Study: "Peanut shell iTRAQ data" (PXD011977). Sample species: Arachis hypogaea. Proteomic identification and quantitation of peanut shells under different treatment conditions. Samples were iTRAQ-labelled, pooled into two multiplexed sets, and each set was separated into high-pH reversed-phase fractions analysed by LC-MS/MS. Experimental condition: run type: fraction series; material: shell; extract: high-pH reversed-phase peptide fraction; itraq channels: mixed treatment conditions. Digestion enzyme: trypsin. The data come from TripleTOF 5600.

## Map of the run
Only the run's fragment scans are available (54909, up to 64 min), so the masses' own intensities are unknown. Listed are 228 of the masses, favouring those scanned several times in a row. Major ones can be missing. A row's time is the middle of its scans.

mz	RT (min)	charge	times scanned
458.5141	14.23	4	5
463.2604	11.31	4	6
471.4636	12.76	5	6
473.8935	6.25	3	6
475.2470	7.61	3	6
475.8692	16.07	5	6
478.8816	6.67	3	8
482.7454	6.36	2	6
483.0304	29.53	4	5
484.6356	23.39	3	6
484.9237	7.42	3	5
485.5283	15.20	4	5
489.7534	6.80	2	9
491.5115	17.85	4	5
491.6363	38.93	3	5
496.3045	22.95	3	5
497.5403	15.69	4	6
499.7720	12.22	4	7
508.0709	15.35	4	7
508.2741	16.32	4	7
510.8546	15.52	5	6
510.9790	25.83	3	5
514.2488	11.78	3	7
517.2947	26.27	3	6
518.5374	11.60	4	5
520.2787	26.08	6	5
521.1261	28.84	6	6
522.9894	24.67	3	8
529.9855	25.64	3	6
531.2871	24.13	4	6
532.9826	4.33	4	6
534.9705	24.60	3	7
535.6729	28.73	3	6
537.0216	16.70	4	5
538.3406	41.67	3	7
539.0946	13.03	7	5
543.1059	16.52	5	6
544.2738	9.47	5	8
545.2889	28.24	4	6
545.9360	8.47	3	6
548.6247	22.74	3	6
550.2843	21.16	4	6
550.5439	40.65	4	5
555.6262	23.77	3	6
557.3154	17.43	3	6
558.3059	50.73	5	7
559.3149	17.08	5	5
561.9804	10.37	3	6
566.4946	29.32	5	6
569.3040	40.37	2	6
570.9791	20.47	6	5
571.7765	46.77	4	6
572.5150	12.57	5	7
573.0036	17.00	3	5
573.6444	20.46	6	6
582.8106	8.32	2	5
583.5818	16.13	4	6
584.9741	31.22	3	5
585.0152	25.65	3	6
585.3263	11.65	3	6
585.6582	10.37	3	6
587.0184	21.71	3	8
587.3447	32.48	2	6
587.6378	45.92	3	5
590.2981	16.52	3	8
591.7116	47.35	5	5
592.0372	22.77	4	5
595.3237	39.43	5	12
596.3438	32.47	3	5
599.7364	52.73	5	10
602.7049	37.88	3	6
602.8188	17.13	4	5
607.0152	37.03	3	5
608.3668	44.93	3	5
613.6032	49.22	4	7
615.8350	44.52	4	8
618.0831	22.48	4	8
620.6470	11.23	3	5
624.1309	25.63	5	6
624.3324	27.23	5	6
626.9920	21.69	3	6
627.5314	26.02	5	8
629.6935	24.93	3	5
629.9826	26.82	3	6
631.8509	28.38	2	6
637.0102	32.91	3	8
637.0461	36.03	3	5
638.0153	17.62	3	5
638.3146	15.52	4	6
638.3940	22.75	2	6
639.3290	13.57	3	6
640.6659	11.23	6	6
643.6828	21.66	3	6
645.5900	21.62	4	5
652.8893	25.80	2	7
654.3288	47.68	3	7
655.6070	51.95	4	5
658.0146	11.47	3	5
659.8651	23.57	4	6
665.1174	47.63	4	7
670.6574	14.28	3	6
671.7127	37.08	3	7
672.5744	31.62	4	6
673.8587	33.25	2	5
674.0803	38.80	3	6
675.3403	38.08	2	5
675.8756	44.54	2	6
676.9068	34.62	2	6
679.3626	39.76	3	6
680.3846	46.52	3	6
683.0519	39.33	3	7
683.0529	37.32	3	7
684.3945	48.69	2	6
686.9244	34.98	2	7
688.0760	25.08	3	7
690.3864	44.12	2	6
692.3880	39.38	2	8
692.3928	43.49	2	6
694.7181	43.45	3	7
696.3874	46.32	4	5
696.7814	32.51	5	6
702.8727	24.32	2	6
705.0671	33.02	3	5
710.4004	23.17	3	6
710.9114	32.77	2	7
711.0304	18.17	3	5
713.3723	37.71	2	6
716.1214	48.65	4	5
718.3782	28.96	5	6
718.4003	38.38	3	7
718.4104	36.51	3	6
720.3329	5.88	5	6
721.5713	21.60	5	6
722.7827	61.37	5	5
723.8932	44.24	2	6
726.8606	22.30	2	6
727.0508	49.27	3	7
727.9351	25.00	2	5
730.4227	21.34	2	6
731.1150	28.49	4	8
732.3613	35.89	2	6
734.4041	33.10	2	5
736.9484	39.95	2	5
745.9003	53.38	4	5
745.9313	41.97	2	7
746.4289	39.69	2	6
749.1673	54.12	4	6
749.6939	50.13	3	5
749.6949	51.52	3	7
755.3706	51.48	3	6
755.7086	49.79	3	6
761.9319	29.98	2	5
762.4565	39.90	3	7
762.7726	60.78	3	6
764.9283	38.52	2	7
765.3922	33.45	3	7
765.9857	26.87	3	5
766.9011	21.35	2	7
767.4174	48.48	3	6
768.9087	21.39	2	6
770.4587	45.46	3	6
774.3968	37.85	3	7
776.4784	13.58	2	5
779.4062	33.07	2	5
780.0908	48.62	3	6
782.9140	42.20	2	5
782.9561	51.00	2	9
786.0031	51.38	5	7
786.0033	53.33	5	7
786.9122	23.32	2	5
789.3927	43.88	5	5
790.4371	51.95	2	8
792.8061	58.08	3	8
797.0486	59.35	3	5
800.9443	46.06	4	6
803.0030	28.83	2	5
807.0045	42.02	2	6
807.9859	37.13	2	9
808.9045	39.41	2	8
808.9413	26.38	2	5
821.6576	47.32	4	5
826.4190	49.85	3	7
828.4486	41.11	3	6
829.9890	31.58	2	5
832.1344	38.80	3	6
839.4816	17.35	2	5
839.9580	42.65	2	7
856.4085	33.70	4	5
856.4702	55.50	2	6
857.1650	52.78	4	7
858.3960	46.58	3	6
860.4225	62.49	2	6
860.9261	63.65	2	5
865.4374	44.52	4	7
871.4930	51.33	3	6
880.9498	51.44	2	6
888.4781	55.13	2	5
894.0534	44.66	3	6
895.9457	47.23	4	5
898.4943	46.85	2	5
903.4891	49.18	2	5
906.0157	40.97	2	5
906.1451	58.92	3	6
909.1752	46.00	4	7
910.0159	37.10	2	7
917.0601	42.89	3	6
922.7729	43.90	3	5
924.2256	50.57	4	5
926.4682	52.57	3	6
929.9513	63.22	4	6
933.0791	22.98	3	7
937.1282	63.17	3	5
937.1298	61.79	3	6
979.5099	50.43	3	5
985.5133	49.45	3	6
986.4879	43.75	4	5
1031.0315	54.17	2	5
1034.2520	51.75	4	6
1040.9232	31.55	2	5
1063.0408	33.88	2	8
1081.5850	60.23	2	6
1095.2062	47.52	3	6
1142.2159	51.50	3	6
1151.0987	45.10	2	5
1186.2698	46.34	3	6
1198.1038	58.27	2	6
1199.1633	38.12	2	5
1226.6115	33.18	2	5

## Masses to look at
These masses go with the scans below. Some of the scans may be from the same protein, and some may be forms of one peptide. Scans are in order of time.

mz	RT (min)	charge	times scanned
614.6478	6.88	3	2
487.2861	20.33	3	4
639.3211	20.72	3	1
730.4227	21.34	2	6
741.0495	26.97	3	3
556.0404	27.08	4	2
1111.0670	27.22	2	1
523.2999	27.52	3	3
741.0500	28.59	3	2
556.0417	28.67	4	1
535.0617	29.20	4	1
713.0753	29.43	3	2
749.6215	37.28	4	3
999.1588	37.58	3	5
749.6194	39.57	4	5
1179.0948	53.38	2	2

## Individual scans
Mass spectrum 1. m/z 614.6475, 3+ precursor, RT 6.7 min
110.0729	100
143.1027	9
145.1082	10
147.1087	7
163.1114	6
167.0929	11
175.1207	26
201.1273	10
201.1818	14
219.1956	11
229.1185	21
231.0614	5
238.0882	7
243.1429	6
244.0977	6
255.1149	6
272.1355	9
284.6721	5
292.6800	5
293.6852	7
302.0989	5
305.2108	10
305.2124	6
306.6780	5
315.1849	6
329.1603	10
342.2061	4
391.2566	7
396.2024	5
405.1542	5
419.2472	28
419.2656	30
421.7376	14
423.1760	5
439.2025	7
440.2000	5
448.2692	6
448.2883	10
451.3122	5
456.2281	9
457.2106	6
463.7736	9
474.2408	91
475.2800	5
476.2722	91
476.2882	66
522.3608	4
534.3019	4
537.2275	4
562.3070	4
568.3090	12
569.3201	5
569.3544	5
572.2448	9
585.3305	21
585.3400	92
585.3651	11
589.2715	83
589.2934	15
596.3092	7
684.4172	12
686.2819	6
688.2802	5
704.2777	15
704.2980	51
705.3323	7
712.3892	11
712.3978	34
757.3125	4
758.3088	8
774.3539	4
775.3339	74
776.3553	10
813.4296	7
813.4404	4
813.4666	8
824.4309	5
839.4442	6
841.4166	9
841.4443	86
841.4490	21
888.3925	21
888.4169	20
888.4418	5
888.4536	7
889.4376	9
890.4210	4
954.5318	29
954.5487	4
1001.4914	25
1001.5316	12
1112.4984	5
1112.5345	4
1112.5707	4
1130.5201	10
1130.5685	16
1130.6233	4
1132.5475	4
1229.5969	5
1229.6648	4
Top candidate: [iTRAQ8plex]-NGHVEIIAN[Deamidated]DQGNR - 99%
Source protein: Luminal-binding protein (Ahy_B03g064609, A0A444ZZY1)
Peaks accounted for: y1 (175.1207), y4 (474.2408), y5 (589.2715), y6 (704.2980), y7 (775.3339), y8 (888.4169), y9 (1001.4914), y11 (1229.5969), b1 (419.2472), b2 (476.2722), b4 (712.3978), b5 (841.4490), b6 (954.5318), b7 2+ (534.3019), y2-NH3 (272.1355), y3-NH3 (329.1603), y4-H2O (456.2281), y4-NH3 (457.2106), y5-NH3 (572.2448), y6-H2O (686.2819), y7-H2O (757.3125), y7-NH3 (758.3088), y10-H2O (1112.5345), b3-NH3 (596.3092), b5-NH3 (824.4309), a1 (391.2566), a2 (448.2883), a3 (585.3400), internal VE (229.1185), internal N[Deamidated]D (231.0614), internal AN[Deamidated]D (302.0989), imm(H) (110.0729), cleaved tag (305.2124)

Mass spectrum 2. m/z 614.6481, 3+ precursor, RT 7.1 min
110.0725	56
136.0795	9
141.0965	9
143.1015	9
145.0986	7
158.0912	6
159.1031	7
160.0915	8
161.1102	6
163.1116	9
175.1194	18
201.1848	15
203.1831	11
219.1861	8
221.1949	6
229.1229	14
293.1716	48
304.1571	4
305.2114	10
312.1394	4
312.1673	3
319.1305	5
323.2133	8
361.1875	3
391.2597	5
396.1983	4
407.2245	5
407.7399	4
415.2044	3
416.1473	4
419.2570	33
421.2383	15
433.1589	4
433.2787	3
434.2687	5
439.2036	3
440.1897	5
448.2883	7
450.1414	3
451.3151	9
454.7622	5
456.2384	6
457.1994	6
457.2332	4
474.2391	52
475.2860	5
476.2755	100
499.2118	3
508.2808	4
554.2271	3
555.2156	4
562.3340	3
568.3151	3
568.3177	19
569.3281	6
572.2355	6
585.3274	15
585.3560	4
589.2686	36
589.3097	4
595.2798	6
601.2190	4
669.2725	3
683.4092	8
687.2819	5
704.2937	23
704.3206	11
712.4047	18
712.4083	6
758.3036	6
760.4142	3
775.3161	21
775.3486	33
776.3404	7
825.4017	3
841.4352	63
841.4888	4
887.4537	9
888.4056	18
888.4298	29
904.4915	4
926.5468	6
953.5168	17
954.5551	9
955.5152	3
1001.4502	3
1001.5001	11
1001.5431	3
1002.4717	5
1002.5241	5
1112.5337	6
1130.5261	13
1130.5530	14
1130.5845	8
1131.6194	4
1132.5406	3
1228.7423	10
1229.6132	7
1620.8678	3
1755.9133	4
Same precursor as scan 1 and at about the same time. Recurring here: scan 1's b5, y1, y4, y5, y6, y8, y9 and y11.
Top candidate: [iTRAQ8plex]-NGHVEIIAN[Deamidated]DQGNR - 99%
Source protein: Luminal-binding protein (Ahy_B03g064609, A0A444ZZY1)
Peaks accounted for: y1 (175.1194), y4 (474.2391), y5 (589.2686), y6 (704.2937), y8 (888.4056), y9 (1001.5001), y10 (1130.5530), y11 (1229.6132), b1 (419.2570), b2 (476.2755), b4 (712.4047), b5 (841.4352), y1-NH3 (158.0912), y5-NH3 (572.2355), y6-NH3 (687.2819), y7-NH3 (758.3036), y10-H2O (1112.5337), b13-H2O 2+ (825.4017), a1 (391.2597), a2 (448.2883), imm(H) (110.0725), cleaved tag (305.2114)

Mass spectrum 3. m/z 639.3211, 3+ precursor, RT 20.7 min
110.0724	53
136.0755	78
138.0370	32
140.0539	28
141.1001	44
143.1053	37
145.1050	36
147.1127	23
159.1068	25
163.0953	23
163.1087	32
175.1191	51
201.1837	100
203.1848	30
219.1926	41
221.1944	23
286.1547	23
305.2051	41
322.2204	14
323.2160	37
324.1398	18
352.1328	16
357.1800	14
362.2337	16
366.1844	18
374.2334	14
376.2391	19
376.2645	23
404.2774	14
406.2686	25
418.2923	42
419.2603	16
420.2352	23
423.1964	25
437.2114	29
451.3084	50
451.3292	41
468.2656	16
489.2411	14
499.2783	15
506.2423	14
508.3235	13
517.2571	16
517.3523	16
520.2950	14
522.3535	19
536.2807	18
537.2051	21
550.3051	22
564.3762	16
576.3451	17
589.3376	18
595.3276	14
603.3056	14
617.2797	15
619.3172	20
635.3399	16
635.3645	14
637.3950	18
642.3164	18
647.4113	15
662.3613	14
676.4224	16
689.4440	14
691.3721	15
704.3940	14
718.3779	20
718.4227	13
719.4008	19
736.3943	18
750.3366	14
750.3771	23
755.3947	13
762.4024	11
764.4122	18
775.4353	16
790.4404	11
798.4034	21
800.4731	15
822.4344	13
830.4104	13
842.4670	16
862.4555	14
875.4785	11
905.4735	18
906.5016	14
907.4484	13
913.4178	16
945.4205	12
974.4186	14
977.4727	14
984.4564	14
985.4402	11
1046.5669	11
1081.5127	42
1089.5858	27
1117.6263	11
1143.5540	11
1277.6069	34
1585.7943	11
Top candidate: IHDAVVTVPAYFNDAQR - 99%
Source protein: Luminal-binding protein (Ahy_B03g064609, A0A444ZZY1)
Peaks accounted for: y1 (175.1191), y4 (489.2411), y7 (913.4178), y8 (984.4564), y9 (1081.5127), b3 (366.1844), b4 (437.2114), b5 (536.2807), b6 (635.3399), b7 (736.3943), y2-NH3 (286.1547), b7-H2O (718.3779), b15-H2O 2+ (798.4034), imm(H) (110.0724), imm(Y) (136.0755)

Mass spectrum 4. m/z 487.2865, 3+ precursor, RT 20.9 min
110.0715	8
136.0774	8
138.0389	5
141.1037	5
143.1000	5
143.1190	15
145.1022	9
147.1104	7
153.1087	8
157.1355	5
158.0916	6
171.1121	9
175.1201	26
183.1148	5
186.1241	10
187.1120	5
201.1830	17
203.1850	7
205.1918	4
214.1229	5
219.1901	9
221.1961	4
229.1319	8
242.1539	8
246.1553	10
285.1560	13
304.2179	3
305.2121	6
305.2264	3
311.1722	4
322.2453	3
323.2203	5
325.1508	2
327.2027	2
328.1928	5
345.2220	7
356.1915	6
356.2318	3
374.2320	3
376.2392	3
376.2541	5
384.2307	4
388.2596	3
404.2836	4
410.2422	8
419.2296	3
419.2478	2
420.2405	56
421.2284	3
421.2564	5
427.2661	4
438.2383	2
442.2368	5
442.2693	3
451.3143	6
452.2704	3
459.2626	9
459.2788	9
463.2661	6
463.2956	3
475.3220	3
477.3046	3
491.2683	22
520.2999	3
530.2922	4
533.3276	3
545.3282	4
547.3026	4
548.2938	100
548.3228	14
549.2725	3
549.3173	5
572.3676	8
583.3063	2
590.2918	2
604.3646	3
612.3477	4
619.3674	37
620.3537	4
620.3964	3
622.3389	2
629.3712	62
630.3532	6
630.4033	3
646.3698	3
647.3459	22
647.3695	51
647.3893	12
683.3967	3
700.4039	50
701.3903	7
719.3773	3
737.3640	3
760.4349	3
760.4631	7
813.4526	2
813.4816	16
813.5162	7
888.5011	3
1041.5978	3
Top candidate: [iTRAQ8plex]-DAGVIAGLNVAR - 99%
Source protein: Luminal-binding protein (Ahy_B03g064609, A0A444ZZY1)
Peaks accounted for: y1 (175.1201), y2 (246.1553), y3 (345.2220), y4 (459.2626), y6 (629.3712), y7 (700.4039), y8 (813.4816), b1 (420.2405), b2 (491.2683), b3 (548.2938), b4 (647.3695), b5 (760.4631), b7 (888.5011), y1-NH3 (158.0916), y2-NH3 (229.1319), y3-NH3 (328.1928), y4-NH3 (442.2368), y6-NH3 (612.3477), y7-NH3 (683.3967), b3-H2O (530.2922), a3 (520.2999), a4 (619.3674), internal GL (171.1121), internal GLN (285.1560), internal LNV (327.2027), internal AGLN (356.1915), cleaved tag (305.2121)

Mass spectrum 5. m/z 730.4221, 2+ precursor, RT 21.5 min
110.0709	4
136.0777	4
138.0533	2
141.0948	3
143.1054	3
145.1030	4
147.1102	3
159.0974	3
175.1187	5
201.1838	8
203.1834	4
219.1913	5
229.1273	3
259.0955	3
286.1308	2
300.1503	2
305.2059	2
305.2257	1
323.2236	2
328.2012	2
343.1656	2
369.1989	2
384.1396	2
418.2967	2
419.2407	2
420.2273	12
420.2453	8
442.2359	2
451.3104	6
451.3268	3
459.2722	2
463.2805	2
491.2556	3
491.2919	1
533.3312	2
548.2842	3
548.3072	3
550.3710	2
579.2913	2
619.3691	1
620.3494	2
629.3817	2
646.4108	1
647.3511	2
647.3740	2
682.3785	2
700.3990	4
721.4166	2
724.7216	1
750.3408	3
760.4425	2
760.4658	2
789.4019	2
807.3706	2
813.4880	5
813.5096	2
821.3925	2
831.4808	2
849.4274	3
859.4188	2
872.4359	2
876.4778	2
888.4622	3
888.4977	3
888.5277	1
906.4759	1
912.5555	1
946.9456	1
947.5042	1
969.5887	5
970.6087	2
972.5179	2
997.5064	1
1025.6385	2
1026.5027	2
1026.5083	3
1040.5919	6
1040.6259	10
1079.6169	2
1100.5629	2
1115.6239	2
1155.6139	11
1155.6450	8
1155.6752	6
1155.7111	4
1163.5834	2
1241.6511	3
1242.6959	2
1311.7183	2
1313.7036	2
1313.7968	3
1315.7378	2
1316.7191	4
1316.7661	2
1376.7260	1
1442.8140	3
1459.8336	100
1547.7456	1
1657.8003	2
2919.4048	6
The same neutral mass as scan 4, in a different charge state. The peaks in common include that scan's b3, b4, b7, y1, y4, y6, y7 and y8.
Top candidate: [iTRAQ8plex]-DAGVIAGLNVAR - 99%
Source protein: Luminal-binding protein (Ahy_B03g064609, A0A444ZZY1)
Peaks accounted for: y1 (175.1187), y4 (459.2722), y6 (629.3817), y7 (700.3990), y8 (813.4880), y9 (912.5555), y10 (969.5887), y11 (1040.6259), b1 (420.2453), b3 (548.3072), b4 (647.3740), b5 (760.4425), b6 (831.4808), b7 (888.4977), b9 (1115.6239), y2-NH3 (229.1273), y3-NH3 (328.2012), y4-NH3 (442.2359), a2 (463.2805), a4 (619.3691), precursor-H2O 2+ (721.4166)

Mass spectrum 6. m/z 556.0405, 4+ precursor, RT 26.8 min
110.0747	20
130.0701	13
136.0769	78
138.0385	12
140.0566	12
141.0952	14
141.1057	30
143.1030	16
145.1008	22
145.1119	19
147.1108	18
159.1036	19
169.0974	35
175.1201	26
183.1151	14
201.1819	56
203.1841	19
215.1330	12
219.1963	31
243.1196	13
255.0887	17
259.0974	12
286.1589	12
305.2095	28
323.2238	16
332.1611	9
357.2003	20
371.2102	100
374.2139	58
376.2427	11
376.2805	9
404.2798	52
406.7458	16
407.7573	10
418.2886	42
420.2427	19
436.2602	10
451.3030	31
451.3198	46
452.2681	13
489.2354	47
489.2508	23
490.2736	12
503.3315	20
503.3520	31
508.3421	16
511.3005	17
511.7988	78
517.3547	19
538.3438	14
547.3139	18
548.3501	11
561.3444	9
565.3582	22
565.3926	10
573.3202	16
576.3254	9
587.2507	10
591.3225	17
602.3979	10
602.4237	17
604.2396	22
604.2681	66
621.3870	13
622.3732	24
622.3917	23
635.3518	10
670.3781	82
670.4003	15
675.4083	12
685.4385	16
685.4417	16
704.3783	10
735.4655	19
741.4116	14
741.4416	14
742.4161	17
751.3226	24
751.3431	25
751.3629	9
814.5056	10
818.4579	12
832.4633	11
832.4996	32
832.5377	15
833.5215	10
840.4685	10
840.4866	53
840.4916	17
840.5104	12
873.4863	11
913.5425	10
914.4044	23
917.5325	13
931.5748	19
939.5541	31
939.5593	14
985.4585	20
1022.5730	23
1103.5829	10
Top candidate: [iTRAQ8plex]-IHDAVVTVPAYFN[Deamidated]DAQR - 99%
Source protein: Luminal-binding protein (Ahy_B03g064609, A0A444ZZY1)
Peaks accounted for: y1 (175.1201), y3 (374.2139), y4 (489.2354), y5 (604.2681), y6 (751.3431), y7 (914.4044), b1 (418.2886), b3 (670.3781), b4 (741.4116), b4 2+ (371.2102), b5 (840.4866), b6 (939.5541), y5-NH3 (587.2507), b7-H2O 2+ (511.7988), b8-H2O 2+ (561.3444), internal PAY (332.1611), imm(Y) (136.0769), cleaved tag (305.2095)

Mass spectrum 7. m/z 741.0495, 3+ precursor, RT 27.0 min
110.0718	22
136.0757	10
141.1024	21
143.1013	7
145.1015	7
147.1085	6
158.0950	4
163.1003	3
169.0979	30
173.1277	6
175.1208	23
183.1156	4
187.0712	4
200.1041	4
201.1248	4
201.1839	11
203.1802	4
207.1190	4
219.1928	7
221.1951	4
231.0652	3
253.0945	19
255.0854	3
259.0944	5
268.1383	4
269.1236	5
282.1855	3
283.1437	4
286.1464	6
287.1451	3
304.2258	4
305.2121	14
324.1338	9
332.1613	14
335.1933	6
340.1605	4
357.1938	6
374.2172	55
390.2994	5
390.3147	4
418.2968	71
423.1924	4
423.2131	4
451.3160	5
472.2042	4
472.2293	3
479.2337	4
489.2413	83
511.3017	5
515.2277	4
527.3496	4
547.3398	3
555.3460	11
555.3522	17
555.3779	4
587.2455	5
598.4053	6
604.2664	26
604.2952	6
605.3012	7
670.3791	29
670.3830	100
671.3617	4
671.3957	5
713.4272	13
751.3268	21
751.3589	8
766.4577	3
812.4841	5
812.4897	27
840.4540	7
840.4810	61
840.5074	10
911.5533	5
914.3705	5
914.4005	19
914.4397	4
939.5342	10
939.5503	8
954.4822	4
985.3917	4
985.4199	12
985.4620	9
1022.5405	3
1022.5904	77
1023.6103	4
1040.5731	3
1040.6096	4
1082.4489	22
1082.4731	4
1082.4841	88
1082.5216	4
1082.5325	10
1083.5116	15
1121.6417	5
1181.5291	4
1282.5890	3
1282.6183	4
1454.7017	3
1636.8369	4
Same neutral mass as scan 6, in a different charge state and at about the same time. Shared peaks include scan 6's b5, b6, y1, y3, y4, y5, y6 and y7.
Top candidate: [iTRAQ8plex]-IHDAVVTVPAYFN[Deamidated]DAQR - 99%
Source protein: Luminal-binding protein (Ahy_B03g064609, A0A444ZZY1)
Peaks accounted for: y1 (175.1208), y3 (374.2172), y4 (489.2413), y5 (604.2664), y6 (751.3268), y7 (914.4005), y8 (985.4199), y9 (1082.4841), y11 (1282.6183), b1 (418.2968), b2 (555.3522), b3 (670.3830), b5 (840.4810), b6 (939.5503), b7 (1040.6096), y1-NH3 (158.0950), y2-NH3 (286.1464), y3-NH3 (357.1938), y5-NH3 (587.2455), b7-H2O (1022.5904), b8-H2O (1121.6417), a1 (390.2994), a5 (812.4897), internal PA-CO (141.1024), internal PA (169.0979), internal VT-CO (173.1277), internal DA (187.0712), internal AQ (200.1041), internal VT (201.1248), internal HD (253.0945), internal PAY (332.1613), imm(H) (110.0718), imm(Y) (136.0757), cleaved tag (305.2121)

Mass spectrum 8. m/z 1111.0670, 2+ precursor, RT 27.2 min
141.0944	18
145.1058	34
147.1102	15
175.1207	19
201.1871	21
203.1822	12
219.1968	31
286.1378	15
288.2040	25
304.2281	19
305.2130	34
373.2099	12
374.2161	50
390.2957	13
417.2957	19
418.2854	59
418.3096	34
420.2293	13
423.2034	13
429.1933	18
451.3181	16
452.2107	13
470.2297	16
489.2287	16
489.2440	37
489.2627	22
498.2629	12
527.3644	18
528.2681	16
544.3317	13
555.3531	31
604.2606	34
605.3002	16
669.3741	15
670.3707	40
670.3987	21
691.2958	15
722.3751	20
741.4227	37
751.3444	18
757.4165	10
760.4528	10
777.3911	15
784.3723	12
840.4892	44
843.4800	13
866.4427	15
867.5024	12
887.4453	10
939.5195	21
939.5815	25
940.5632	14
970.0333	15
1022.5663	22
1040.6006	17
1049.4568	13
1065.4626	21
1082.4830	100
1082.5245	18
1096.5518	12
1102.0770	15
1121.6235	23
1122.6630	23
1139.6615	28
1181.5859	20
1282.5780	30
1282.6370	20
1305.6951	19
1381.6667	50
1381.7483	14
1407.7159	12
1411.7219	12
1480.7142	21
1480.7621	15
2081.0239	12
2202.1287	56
Same neutral mass as scan 7, at another charge and at about the same time. Shared peaks include scan 7's b5, b7, y1, y3, y4, y5, y6 and y9.
Top candidate: [iTRAQ8plex]-IHDAVVTVPAYFN[Deamidated]DAQR - 99%
Source protein: Luminal-binding protein (Ahy_B03g064609, A0A444ZZY1)
Peaks accounted for: y1 (175.1207), y3 (374.2161), y4 (489.2440), y5 (604.2606), y6 (751.3444), y9 (1082.4830), y12 (1381.6667), y13 (1480.7621), b2 (555.3531), b3 (670.3707), b4 (741.4227), b5 (840.4892), b7 (1040.6006), b8 (1139.6615), y9-NH3 (1065.4626), a1 (390.2957), a2 (527.3644), precursor-H2O 2+ (1102.0770), internal DAV (286.1378), cleaved tag (305.2130)

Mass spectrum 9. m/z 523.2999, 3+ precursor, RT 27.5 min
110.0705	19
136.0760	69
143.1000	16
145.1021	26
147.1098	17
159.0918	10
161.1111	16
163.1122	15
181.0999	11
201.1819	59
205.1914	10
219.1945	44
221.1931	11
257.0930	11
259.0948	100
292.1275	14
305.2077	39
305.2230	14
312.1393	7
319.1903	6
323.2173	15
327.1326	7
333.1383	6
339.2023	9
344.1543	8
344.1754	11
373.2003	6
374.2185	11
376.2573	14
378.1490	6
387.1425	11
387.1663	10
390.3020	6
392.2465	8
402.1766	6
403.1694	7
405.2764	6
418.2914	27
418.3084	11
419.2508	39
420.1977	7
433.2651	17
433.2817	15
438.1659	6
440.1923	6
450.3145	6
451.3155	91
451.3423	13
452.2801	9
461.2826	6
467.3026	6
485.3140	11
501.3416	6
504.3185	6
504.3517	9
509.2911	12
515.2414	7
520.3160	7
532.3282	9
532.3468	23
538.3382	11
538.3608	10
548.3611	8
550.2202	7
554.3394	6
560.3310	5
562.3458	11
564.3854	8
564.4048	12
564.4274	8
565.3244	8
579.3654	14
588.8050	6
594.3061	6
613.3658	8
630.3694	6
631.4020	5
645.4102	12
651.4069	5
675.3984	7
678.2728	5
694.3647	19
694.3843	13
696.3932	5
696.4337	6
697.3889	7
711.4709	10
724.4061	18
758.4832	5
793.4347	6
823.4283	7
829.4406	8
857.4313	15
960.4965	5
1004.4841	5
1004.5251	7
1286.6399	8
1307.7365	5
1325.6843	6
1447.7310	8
Top candidate: [iTRAQ8plex]-IM[Oxidation]EYFIK[iTRAQ8plex] - 99%
Source protein: Luminal-binding protein (Ahy_B03g064609, A0A444ZZY1)
Peaks accounted for: y1 (451.3155), y2 (564.4048), y3 (711.4709), b1 (418.2914), b2 (565.3244), b3 (694.3843), b4 (857.4313), b5 (1004.5251), b4-CH4SO (793.4347), a1 (390.3020), a4 (829.4406), imm(Y) (136.0760)

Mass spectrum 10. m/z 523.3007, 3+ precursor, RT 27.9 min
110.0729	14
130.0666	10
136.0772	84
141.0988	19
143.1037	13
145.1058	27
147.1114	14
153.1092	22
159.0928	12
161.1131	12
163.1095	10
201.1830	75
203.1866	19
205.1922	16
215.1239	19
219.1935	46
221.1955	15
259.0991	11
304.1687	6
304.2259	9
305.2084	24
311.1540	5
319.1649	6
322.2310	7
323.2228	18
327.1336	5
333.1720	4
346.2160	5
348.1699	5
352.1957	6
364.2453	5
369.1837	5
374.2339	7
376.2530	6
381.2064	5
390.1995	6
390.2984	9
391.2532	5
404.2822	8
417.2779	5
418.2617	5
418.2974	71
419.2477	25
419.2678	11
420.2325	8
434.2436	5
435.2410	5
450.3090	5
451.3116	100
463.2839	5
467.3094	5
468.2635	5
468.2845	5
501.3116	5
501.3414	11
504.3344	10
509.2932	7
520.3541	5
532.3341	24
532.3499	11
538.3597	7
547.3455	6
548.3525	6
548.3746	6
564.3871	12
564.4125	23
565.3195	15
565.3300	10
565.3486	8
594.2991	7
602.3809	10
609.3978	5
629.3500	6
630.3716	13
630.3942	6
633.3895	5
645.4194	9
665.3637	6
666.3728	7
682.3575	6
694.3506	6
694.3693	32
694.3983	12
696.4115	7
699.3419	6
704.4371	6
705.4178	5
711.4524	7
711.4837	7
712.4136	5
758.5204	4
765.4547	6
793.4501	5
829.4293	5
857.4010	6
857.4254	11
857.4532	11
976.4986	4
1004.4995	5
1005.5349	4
Same precursor as scan 9 and at about the same time. Recurring here: that scan's b1, b2, b3, b4, y1, y2 and y3.
Top candidate: [iTRAQ8plex]-IM[Oxidation]EYFIK[iTRAQ8plex] - 95%
Source protein: Luminal-binding protein (Ahy_B03g064609, A0A444ZZY1)
Peaks accounted for: y1 (451.3116), y2 (564.4125), y3 (711.4837), b1 (418.2974), b2 (565.3300), b3 (694.3693), b4 (857.4254), b5 (1004.4995), b3-CH4SO (630.3716), a1 (390.2984), a3 (666.3728), imm(Y) (136.0772), cleaved tag (305.2084)

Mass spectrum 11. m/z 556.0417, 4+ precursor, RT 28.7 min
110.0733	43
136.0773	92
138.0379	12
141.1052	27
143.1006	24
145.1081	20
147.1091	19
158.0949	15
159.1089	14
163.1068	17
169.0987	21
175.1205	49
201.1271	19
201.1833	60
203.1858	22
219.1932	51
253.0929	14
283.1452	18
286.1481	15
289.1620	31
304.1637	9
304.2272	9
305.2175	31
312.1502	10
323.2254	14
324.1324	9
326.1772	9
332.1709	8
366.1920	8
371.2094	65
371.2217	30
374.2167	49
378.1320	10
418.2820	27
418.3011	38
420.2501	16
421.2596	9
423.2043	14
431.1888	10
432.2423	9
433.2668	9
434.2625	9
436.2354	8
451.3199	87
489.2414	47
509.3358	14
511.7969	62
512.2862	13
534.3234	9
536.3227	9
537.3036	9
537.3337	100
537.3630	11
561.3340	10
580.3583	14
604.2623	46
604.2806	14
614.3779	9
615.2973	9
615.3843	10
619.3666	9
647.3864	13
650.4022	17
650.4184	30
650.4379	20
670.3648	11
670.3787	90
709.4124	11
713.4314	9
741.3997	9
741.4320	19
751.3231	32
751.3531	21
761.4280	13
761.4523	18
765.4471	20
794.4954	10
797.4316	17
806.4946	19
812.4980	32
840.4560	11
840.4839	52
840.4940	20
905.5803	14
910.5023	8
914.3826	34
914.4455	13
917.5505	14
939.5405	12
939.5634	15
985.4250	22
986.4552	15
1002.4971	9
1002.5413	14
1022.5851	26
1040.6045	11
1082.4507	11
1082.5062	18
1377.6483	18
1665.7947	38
Same precursor as scan 6, but 2 min later. Recurring here: scan 6's b3, b4 2+, b5, b6, y1, y3, y4 and y5.
Top candidate: [iTRAQ8plex]-IHDAVVTVPAYFN[Deamidated]DAQR - 99%
Source protein: Luminal-binding protein (Ahy_B03g064609, A0A444ZZY1)
Peaks accounted for: y1 (175.1205), y3 (374.2167), y4 (489.2414), y5 (604.2623), y6 (751.3231), y7 (914.3826), y8 (985.4250), y9 (1082.5062), b1 (418.3011), b3 (670.3787), b4 (741.4320), b4 2+ (371.2094), b5 (840.4839), b6 (939.5634), b7 (1040.6045), y1-NH3 (158.0949), y2-NH3 (286.1481), b7-H2O (1022.5851), b7-H2O 2+ (511.7969), b8-H2O 2+ (561.3340), a5 (812.4980), internal HDA (324.1324), internal FN[Deamidated]D (378.1320), imm(H) (110.0733), imm(Y) (136.0773)

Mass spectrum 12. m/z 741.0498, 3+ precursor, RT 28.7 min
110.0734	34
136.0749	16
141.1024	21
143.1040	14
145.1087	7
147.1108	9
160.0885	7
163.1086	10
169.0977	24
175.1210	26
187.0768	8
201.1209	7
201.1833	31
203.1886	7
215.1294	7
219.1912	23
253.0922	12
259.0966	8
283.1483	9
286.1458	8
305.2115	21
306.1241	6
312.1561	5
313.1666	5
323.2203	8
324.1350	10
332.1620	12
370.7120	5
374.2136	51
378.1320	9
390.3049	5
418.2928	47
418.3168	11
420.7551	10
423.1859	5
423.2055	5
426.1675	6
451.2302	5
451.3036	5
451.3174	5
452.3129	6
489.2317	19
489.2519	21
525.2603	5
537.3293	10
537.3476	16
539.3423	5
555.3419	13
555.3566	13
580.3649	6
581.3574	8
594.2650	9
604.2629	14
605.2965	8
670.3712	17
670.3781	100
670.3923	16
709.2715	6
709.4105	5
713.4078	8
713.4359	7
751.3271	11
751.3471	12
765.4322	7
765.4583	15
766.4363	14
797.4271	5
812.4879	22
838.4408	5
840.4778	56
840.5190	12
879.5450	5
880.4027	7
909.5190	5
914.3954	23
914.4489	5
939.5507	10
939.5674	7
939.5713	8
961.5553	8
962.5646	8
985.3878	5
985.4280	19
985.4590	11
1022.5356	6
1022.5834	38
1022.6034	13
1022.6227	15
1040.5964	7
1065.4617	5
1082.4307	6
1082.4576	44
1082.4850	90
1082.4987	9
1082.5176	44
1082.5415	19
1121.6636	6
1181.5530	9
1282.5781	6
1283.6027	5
The same precursor as scan 7, but 2 min later. Recurring here: scan 7's y1, y3, y4, y5, y6, y7, y8 and y9.
Top candidate: [iTRAQ8plex]-IHDAVVTVPAYFN[Deamidated]DAQR - 99%
Source protein: Luminal-binding protein (Ahy_B03g064609, A0A444ZZY1)
Peaks accounted for: y1 (175.1210), y3 (374.2136), y4 (489.2317), y5 (604.2629), y6 (751.3271), y7 (914.3954), y8 (985.4280), y9 (1082.4850), y10 (1181.5530), y11 (1282.5781), b1 (418.2928), b2 (555.3566), b3 (670.3781), b5 (840.4778), b6 (939.5507), b7 (1040.5964), y2-NH3 (286.1458), y9-NH3 (1065.4617), b2-H2O (537.3476), b7-H2O (1022.6034), b8-H2O (1121.6636), a1 (390.3049), a5 (812.4879), internal PA-CO (141.1024), internal PA (169.0977), internal VT (201.1209), internal HD (253.0922), imm(H) (110.0734), imm(Y) (136.0749), cleaved tag (305.2115)

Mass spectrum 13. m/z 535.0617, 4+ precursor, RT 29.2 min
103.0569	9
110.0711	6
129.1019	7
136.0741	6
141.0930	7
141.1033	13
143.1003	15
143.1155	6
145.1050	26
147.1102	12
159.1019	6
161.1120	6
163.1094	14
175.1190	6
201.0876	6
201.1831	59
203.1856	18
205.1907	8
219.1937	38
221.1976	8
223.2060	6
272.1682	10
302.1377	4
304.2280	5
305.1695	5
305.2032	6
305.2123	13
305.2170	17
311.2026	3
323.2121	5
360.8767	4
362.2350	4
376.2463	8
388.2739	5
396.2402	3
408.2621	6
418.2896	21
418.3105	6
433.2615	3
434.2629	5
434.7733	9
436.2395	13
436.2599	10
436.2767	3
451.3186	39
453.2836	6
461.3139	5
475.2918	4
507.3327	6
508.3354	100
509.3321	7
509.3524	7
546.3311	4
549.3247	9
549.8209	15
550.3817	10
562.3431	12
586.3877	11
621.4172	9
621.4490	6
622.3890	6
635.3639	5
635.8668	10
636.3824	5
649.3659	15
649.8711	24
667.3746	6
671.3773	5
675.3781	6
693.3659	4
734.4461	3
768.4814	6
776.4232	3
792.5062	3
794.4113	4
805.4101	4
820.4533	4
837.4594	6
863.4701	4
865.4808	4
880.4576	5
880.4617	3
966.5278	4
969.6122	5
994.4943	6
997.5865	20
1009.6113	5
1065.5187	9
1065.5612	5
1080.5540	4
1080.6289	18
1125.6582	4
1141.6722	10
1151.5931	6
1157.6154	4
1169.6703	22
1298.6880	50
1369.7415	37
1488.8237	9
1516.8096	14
Top candidate: [iTRAQ8plex]-MK[iTRAQ8plex]ETAEAFLGK[iTRAQ8plex] - 99%
Source protein: Luminal-binding protein (Ahy_B03g064609, A0A444ZZY1)
Peaks accounted for: y1 (451.3186), y2 (508.3354), y3 (621.4172), y4 (768.4814), y9 2+ (635.3639), b1 (436.2599), b2 2+ (434.7733), b3 (997.5865), b4 2+ (549.8209), b5 (1169.6703), b6 (1298.6880), b6 2+ (649.8711), b7 (1369.7415), b8 (1516.8096), b4-H2O (1080.6289), a1 (408.2621), a3 (969.6122), a5 (1141.6722), a8 (1488.8237), cleaved tag (305.2123)

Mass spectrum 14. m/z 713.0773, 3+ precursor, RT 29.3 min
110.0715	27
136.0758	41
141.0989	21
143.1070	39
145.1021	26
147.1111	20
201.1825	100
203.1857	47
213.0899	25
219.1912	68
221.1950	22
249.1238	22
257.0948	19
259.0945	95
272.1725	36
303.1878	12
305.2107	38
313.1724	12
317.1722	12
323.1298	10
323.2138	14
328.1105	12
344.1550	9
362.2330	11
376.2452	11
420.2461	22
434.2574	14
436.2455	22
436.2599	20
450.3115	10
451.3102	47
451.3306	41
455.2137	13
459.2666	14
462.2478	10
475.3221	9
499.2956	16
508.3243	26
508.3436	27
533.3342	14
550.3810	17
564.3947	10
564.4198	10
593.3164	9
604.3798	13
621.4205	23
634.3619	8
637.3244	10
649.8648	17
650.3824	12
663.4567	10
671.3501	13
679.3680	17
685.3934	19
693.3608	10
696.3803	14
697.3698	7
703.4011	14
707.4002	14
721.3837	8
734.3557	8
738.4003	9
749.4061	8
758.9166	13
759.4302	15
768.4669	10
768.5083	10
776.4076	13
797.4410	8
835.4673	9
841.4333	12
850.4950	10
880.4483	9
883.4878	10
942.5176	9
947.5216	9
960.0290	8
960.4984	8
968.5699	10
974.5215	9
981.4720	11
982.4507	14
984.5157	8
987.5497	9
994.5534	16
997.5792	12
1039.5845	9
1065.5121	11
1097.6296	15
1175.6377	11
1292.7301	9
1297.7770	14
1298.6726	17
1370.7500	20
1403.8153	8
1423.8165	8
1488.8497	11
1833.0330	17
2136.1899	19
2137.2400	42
The same neutral mass as scan 13, at another charge and at about the same time. Recurring here: that scan's b1, b3, b6 2+, y1, y2 and y3.
Top candidate: [iTRAQ8plex]-MK[iTRAQ8plex]ETAEAFLGK[iTRAQ8plex] - 90%
Source protein: Luminal-binding protein (Ahy_B03g064609, A0A444ZZY1)
Peaks accounted for: y1 (451.3102), y2 (508.3436), y3 (621.4205), y6 (968.5699), b1 (436.2599), b3 (997.5792), b3 2+ (499.2956), b6 2+ (649.8648), b7 2+ (685.3934), b8 2+ (758.9166), b10-NH3 2+ (835.4673), precursor-NH3 3+ (707.4002), precursor (2137.2400), cleaved tag (305.2107)

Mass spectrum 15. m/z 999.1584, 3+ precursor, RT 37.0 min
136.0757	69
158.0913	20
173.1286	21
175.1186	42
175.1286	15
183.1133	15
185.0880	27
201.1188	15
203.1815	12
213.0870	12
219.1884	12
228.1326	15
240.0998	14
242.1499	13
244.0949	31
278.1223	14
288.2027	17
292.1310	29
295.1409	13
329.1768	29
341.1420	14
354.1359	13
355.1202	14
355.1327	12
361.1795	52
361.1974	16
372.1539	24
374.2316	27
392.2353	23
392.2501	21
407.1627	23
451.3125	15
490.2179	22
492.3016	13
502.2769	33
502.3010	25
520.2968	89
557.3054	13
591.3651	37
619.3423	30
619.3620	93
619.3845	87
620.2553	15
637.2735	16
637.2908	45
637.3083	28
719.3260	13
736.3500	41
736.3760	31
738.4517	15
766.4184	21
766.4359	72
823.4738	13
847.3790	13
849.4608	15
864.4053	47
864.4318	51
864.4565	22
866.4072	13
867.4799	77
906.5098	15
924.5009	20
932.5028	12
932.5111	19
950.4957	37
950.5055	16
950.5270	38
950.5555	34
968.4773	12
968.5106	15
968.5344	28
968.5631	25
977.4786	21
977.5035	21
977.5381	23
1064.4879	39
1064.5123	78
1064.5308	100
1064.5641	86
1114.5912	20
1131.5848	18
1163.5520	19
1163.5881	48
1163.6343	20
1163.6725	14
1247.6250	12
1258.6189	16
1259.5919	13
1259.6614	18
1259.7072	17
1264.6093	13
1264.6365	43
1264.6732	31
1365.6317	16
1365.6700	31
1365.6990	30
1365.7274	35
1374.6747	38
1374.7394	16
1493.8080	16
Top candidate: [iTRAQ8plex]-SQVFTTYQDQQTTVSIQVFEGER - 99%
Source protein: Luminal-binding protein (Ahy_B03g064609, A0A444ZZY1)
Peaks accounted for: y1 (175.1186), y3 (361.1795), y4 (490.2179), y5 (637.2908), y6 (736.3500), y7 (864.4318), y8 (977.5035), y9 (1064.5308), y10 (1163.5881), y11 (1264.6365), y12 (1365.6990), b1 (392.2501), b2 (520.2968), b3 (619.3620), b4 (766.4359), b5 (867.4799), b6 (968.5344), b7 (1131.5848), b8 (1259.6614), b9 (1374.6747), y1-NH3 (158.0913), y5-NH3 (620.2553), y6-NH3 (719.3260), y7-NH3 (847.3790), y11-NH3 (1247.6250), b2-H2O (502.3010), b5-H2O (849.4608), b6-H2O (950.5270), b7-NH3 (1114.5912), a2 (492.3016), a3 (591.3651), internal QV (228.1326), internal IQ (242.1499), imm(Y) (136.0757)

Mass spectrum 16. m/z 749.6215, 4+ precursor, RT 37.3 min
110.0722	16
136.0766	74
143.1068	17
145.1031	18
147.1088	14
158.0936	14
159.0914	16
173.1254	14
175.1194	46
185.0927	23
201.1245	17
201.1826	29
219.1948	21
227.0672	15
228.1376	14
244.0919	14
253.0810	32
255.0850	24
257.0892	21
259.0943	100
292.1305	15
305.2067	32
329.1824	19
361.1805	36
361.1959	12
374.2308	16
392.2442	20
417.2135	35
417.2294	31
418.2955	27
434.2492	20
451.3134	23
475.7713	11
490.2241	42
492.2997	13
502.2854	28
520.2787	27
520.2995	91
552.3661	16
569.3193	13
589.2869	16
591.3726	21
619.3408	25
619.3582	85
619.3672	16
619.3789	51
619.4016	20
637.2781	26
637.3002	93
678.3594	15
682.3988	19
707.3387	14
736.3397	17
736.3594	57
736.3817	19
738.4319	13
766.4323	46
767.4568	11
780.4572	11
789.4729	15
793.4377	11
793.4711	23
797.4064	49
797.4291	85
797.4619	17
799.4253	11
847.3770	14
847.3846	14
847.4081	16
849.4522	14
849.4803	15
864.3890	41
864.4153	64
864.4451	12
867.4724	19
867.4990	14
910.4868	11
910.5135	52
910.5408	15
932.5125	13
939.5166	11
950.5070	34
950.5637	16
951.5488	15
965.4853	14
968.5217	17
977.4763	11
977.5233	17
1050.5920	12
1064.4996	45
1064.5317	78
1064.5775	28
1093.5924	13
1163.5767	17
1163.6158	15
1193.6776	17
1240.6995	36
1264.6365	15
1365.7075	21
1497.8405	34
Same neutral mass as scan 15, in a different charge state and at about the same time. The peaks in common include that scan's y4, y5, y6, y7, y8, y9, y11 and y12.
Top candidate: [iTRAQ8plex]-SQVFTTYQDQQTTVSIQVFEGER - 99%
Source protein: Luminal-binding protein (Ahy_B03g064609, A0A444ZZY1)
Peaks accounted for: y1 (175.1194), y3 (361.1805), y4 (490.2241), y5 (637.3002), y6 (736.3594), y7 (864.4153), y8 (977.5233), y9 (1064.5317), y10 (1163.6158), y11 (1264.6365), y12 (1365.7075), b1 (392.2442), b2 (520.2995), b3 (619.3672), b4 (766.4323), b5 (867.4990), b6 (968.5217), y1-NH3 (158.0936), y7-NH3 (847.3846), b2-H2O (502.2854), b5-H2O (849.4803), b6-H2O (950.5070), a2 (492.2997), a3 (591.3726), internal SIQ (329.1824), imm(Y) (136.0766)

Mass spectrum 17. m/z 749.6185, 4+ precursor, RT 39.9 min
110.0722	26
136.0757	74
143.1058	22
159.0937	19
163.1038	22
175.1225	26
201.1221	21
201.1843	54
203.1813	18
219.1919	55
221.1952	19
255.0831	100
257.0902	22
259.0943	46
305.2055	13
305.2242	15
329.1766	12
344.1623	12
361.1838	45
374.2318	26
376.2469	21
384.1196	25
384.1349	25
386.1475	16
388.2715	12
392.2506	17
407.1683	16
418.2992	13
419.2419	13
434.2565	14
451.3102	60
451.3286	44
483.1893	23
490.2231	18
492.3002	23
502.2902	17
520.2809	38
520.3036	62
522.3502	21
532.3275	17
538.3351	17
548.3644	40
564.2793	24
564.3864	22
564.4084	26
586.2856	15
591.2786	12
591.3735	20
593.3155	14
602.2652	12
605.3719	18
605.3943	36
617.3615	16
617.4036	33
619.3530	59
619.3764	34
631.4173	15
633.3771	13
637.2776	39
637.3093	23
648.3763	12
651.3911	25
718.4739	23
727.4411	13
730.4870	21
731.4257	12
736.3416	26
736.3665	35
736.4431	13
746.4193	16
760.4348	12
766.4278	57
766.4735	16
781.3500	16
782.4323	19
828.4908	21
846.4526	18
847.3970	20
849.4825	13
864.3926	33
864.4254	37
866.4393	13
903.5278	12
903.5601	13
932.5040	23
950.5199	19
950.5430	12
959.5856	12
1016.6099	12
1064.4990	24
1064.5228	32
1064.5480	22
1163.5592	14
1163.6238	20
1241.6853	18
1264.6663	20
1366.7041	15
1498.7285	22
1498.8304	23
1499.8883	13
The same neutral mass as scan 15, in a different charge state, but 3 min later. Recurring here: scan 15's b3, b4, y1, y3, y4, y6, y7 and y9.
Top candidate: [iTRAQ8plex]-SQVFTTYQDQQTTVSIQVFEGER - 99%
Source protein: Luminal-binding protein (Ahy_B03g064609, A0A444ZZY1)
Peaks accounted for: y1 (175.1225), y3 (361.1838), y4 (490.2231), y5 (637.3093), y6 (736.3665), y7 (864.4254), y9 (1064.5480), y10 (1163.6238), y11 (1264.6663), b1 (392.2506), b2 (520.3036), b3 (619.3764), b4 (766.4278), y3-NH3 (344.1623), y7-NH3 (847.3970), b2-H2O (502.2902), b5-H2O (849.4825), b6-H2O (950.5199), a2 (492.3002), a3 (591.3735), imm(Y) (136.0757)

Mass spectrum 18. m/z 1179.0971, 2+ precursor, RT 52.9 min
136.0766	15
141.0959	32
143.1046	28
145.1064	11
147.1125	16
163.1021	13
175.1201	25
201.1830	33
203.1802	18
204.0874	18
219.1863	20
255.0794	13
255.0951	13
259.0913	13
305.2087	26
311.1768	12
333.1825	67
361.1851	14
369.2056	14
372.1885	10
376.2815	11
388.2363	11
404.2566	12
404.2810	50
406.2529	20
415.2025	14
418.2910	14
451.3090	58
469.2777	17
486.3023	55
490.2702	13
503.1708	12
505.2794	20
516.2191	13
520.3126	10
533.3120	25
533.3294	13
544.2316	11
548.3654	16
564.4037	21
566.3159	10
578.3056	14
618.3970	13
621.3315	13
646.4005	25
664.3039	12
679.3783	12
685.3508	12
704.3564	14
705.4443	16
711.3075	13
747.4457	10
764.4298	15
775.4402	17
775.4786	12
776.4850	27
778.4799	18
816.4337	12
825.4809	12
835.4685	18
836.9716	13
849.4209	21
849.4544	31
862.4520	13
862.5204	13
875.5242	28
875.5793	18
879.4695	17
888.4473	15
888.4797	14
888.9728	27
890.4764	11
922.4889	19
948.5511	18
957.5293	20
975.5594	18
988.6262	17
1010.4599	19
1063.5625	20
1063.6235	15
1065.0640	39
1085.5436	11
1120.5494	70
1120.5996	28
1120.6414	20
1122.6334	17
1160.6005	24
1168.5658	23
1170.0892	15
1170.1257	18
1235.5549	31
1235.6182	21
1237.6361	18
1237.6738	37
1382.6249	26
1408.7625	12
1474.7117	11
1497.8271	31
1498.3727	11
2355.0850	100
Top candidate: [iTRAQ8plex]-VEIESLFDGVDFSEPLTR - 99%
Source protein: Luminal-binding protein (Ahy_B03g064609, A0A444ZZY1)
Peaks accounted for: y1 (175.1201), y4 (486.3023), y7 (849.4544), y9 (1063.5625), y10 (1120.5494), b1 (404.2810), b2 (533.3294), b3 (646.4005), b4 (775.4402), b6 (975.5594), b7 (1122.6334), b8 (1237.6738), y4-NH3 (469.2777), y6-NH3 (685.3508), a1 (376.2815), precursor-H2O 2+ (1170.0892)

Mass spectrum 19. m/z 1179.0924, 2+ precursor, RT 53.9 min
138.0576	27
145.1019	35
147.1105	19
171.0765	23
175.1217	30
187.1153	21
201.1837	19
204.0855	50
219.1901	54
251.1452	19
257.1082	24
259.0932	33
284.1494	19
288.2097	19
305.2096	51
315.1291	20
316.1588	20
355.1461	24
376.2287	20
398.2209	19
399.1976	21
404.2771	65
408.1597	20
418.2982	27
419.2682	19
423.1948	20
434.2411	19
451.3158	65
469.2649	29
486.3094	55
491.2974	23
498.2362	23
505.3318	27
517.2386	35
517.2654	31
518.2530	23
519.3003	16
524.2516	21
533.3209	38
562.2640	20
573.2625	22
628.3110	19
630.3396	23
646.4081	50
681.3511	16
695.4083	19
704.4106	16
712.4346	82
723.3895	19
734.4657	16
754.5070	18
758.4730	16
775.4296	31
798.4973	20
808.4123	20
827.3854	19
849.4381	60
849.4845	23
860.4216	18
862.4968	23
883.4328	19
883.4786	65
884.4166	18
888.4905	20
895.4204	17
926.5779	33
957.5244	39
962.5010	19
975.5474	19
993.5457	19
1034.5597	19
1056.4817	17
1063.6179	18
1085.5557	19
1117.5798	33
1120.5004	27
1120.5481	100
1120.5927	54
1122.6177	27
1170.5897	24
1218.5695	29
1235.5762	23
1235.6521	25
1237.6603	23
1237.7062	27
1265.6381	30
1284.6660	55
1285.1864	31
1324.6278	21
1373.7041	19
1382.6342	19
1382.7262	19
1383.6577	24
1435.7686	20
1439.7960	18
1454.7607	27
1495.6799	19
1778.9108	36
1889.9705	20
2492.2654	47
The same precursor as scan 18. The peaks in common include scan 18's b4, b6, b7, b8, y1, y4, y7 and y10.
Top candidate: [iTRAQ8plex]-VEIESLFDGVDFSEPLTR - 99%
Source protein: Luminal-binding protein (Ahy_B03g064609, A0A444ZZY1)
Peaks accounted for: y1 (175.1217), y4 (486.3094), y7 (849.4381), y10 (1120.5481), y11 (1235.5762), y12 (1382.6342), b1 (404.2771), b2 (533.3209), b3 (646.4081), b4 (775.4296), b5 (862.4968), b6 (975.5474), b7 (1122.6177), b8 (1237.6603), y4-NH3 (469.2649), y11-NH3 (1218.5695), a2 (505.3318), precursor-NH3 2+ (1170.5897), cleaved tag (305.2096)

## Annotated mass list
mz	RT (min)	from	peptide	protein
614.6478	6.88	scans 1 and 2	[iTRAQ8plex]-NGHVEIIAN[Deamidated]DQGNR	Luminal-binding protein (A0A444ZZY1)
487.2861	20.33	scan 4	[iTRAQ8plex]-DAGVIAGLNVAR	Luminal-binding protein (A0A444ZZY1)
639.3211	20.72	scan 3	IHDAVVTVPAYFNDAQR	Luminal-binding protein (A0A444ZZY1)
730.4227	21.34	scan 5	[iTRAQ8plex]-DAGVIAGLNVAR	Luminal-binding protein (A0A444ZZY1)
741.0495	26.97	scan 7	[iTRAQ8plex]-IHDAVVTVPAYFN[Deamidated]DAQR	Luminal-binding protein (A0A444ZZY1)
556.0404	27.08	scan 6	[iTRAQ8plex]-IHDAVVTVPAYFN[Deamidated]DAQR	Luminal-binding protein (A0A444ZZY1)
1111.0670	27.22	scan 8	[iTRAQ8plex]-IHDAVVTVPAYFN[Deamidated]DAQR	Luminal-binding protein (A0A444ZZY1)
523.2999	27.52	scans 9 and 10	[iTRAQ8plex]-IM[Oxidation]EYFIK[iTRAQ8plex]	Luminal-binding protein (A0A444ZZY1)
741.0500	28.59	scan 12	[iTRAQ8plex]-IHDAVVTVPAYFN[Deamidated]DAQR	Luminal-binding protein (A0A444ZZY1)
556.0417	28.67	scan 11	[iTRAQ8plex]-IHDAVVTVPAYFN[Deamidated]DAQR	Luminal-binding protein (A0A444ZZY1)
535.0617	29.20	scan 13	[iTRAQ8plex]-MK[iTRAQ8plex]ETAEAFLGK[iTRAQ8plex]	Luminal-binding protein (A0A444ZZY1)
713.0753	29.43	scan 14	[iTRAQ8plex]-MK[iTRAQ8plex]ETAEAFLGK[iTRAQ8plex]	Luminal-binding protein (A0A444ZZY1)
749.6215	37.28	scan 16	[iTRAQ8plex]-SQVFTTYQDQQTTVSIQVFEGER	Luminal-binding protein (A0A444ZZY1)
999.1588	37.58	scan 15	[iTRAQ8plex]-SQVFTTYQDQQTTVSIQVFEGER	Luminal-binding protein (A0A444ZZY1)
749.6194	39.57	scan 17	[iTRAQ8plex]-SQVFTTYQDQQTTVSIQVFEGER	Luminal-binding protein (A0A444ZZY1)
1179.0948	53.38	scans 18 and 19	[iTRAQ8plex]-VEIESLFDGVDFSEPLTR	Luminal-binding protein (A0A444ZZY1)

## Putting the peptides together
- Scans 1, 2, 3, 4, 5, 6, 7, 8, 9, 10, 11, 12, 13, 14, 15, 16, 17, 18 and 19: 7 peptides of Luminal-binding protein (Ahy_B03g064609, A0A444ZZY1). These scans cover residues 54-67, 159-169, 171-187, 192-203, 268-274, 313-330 and 456-478 of its 668 residues.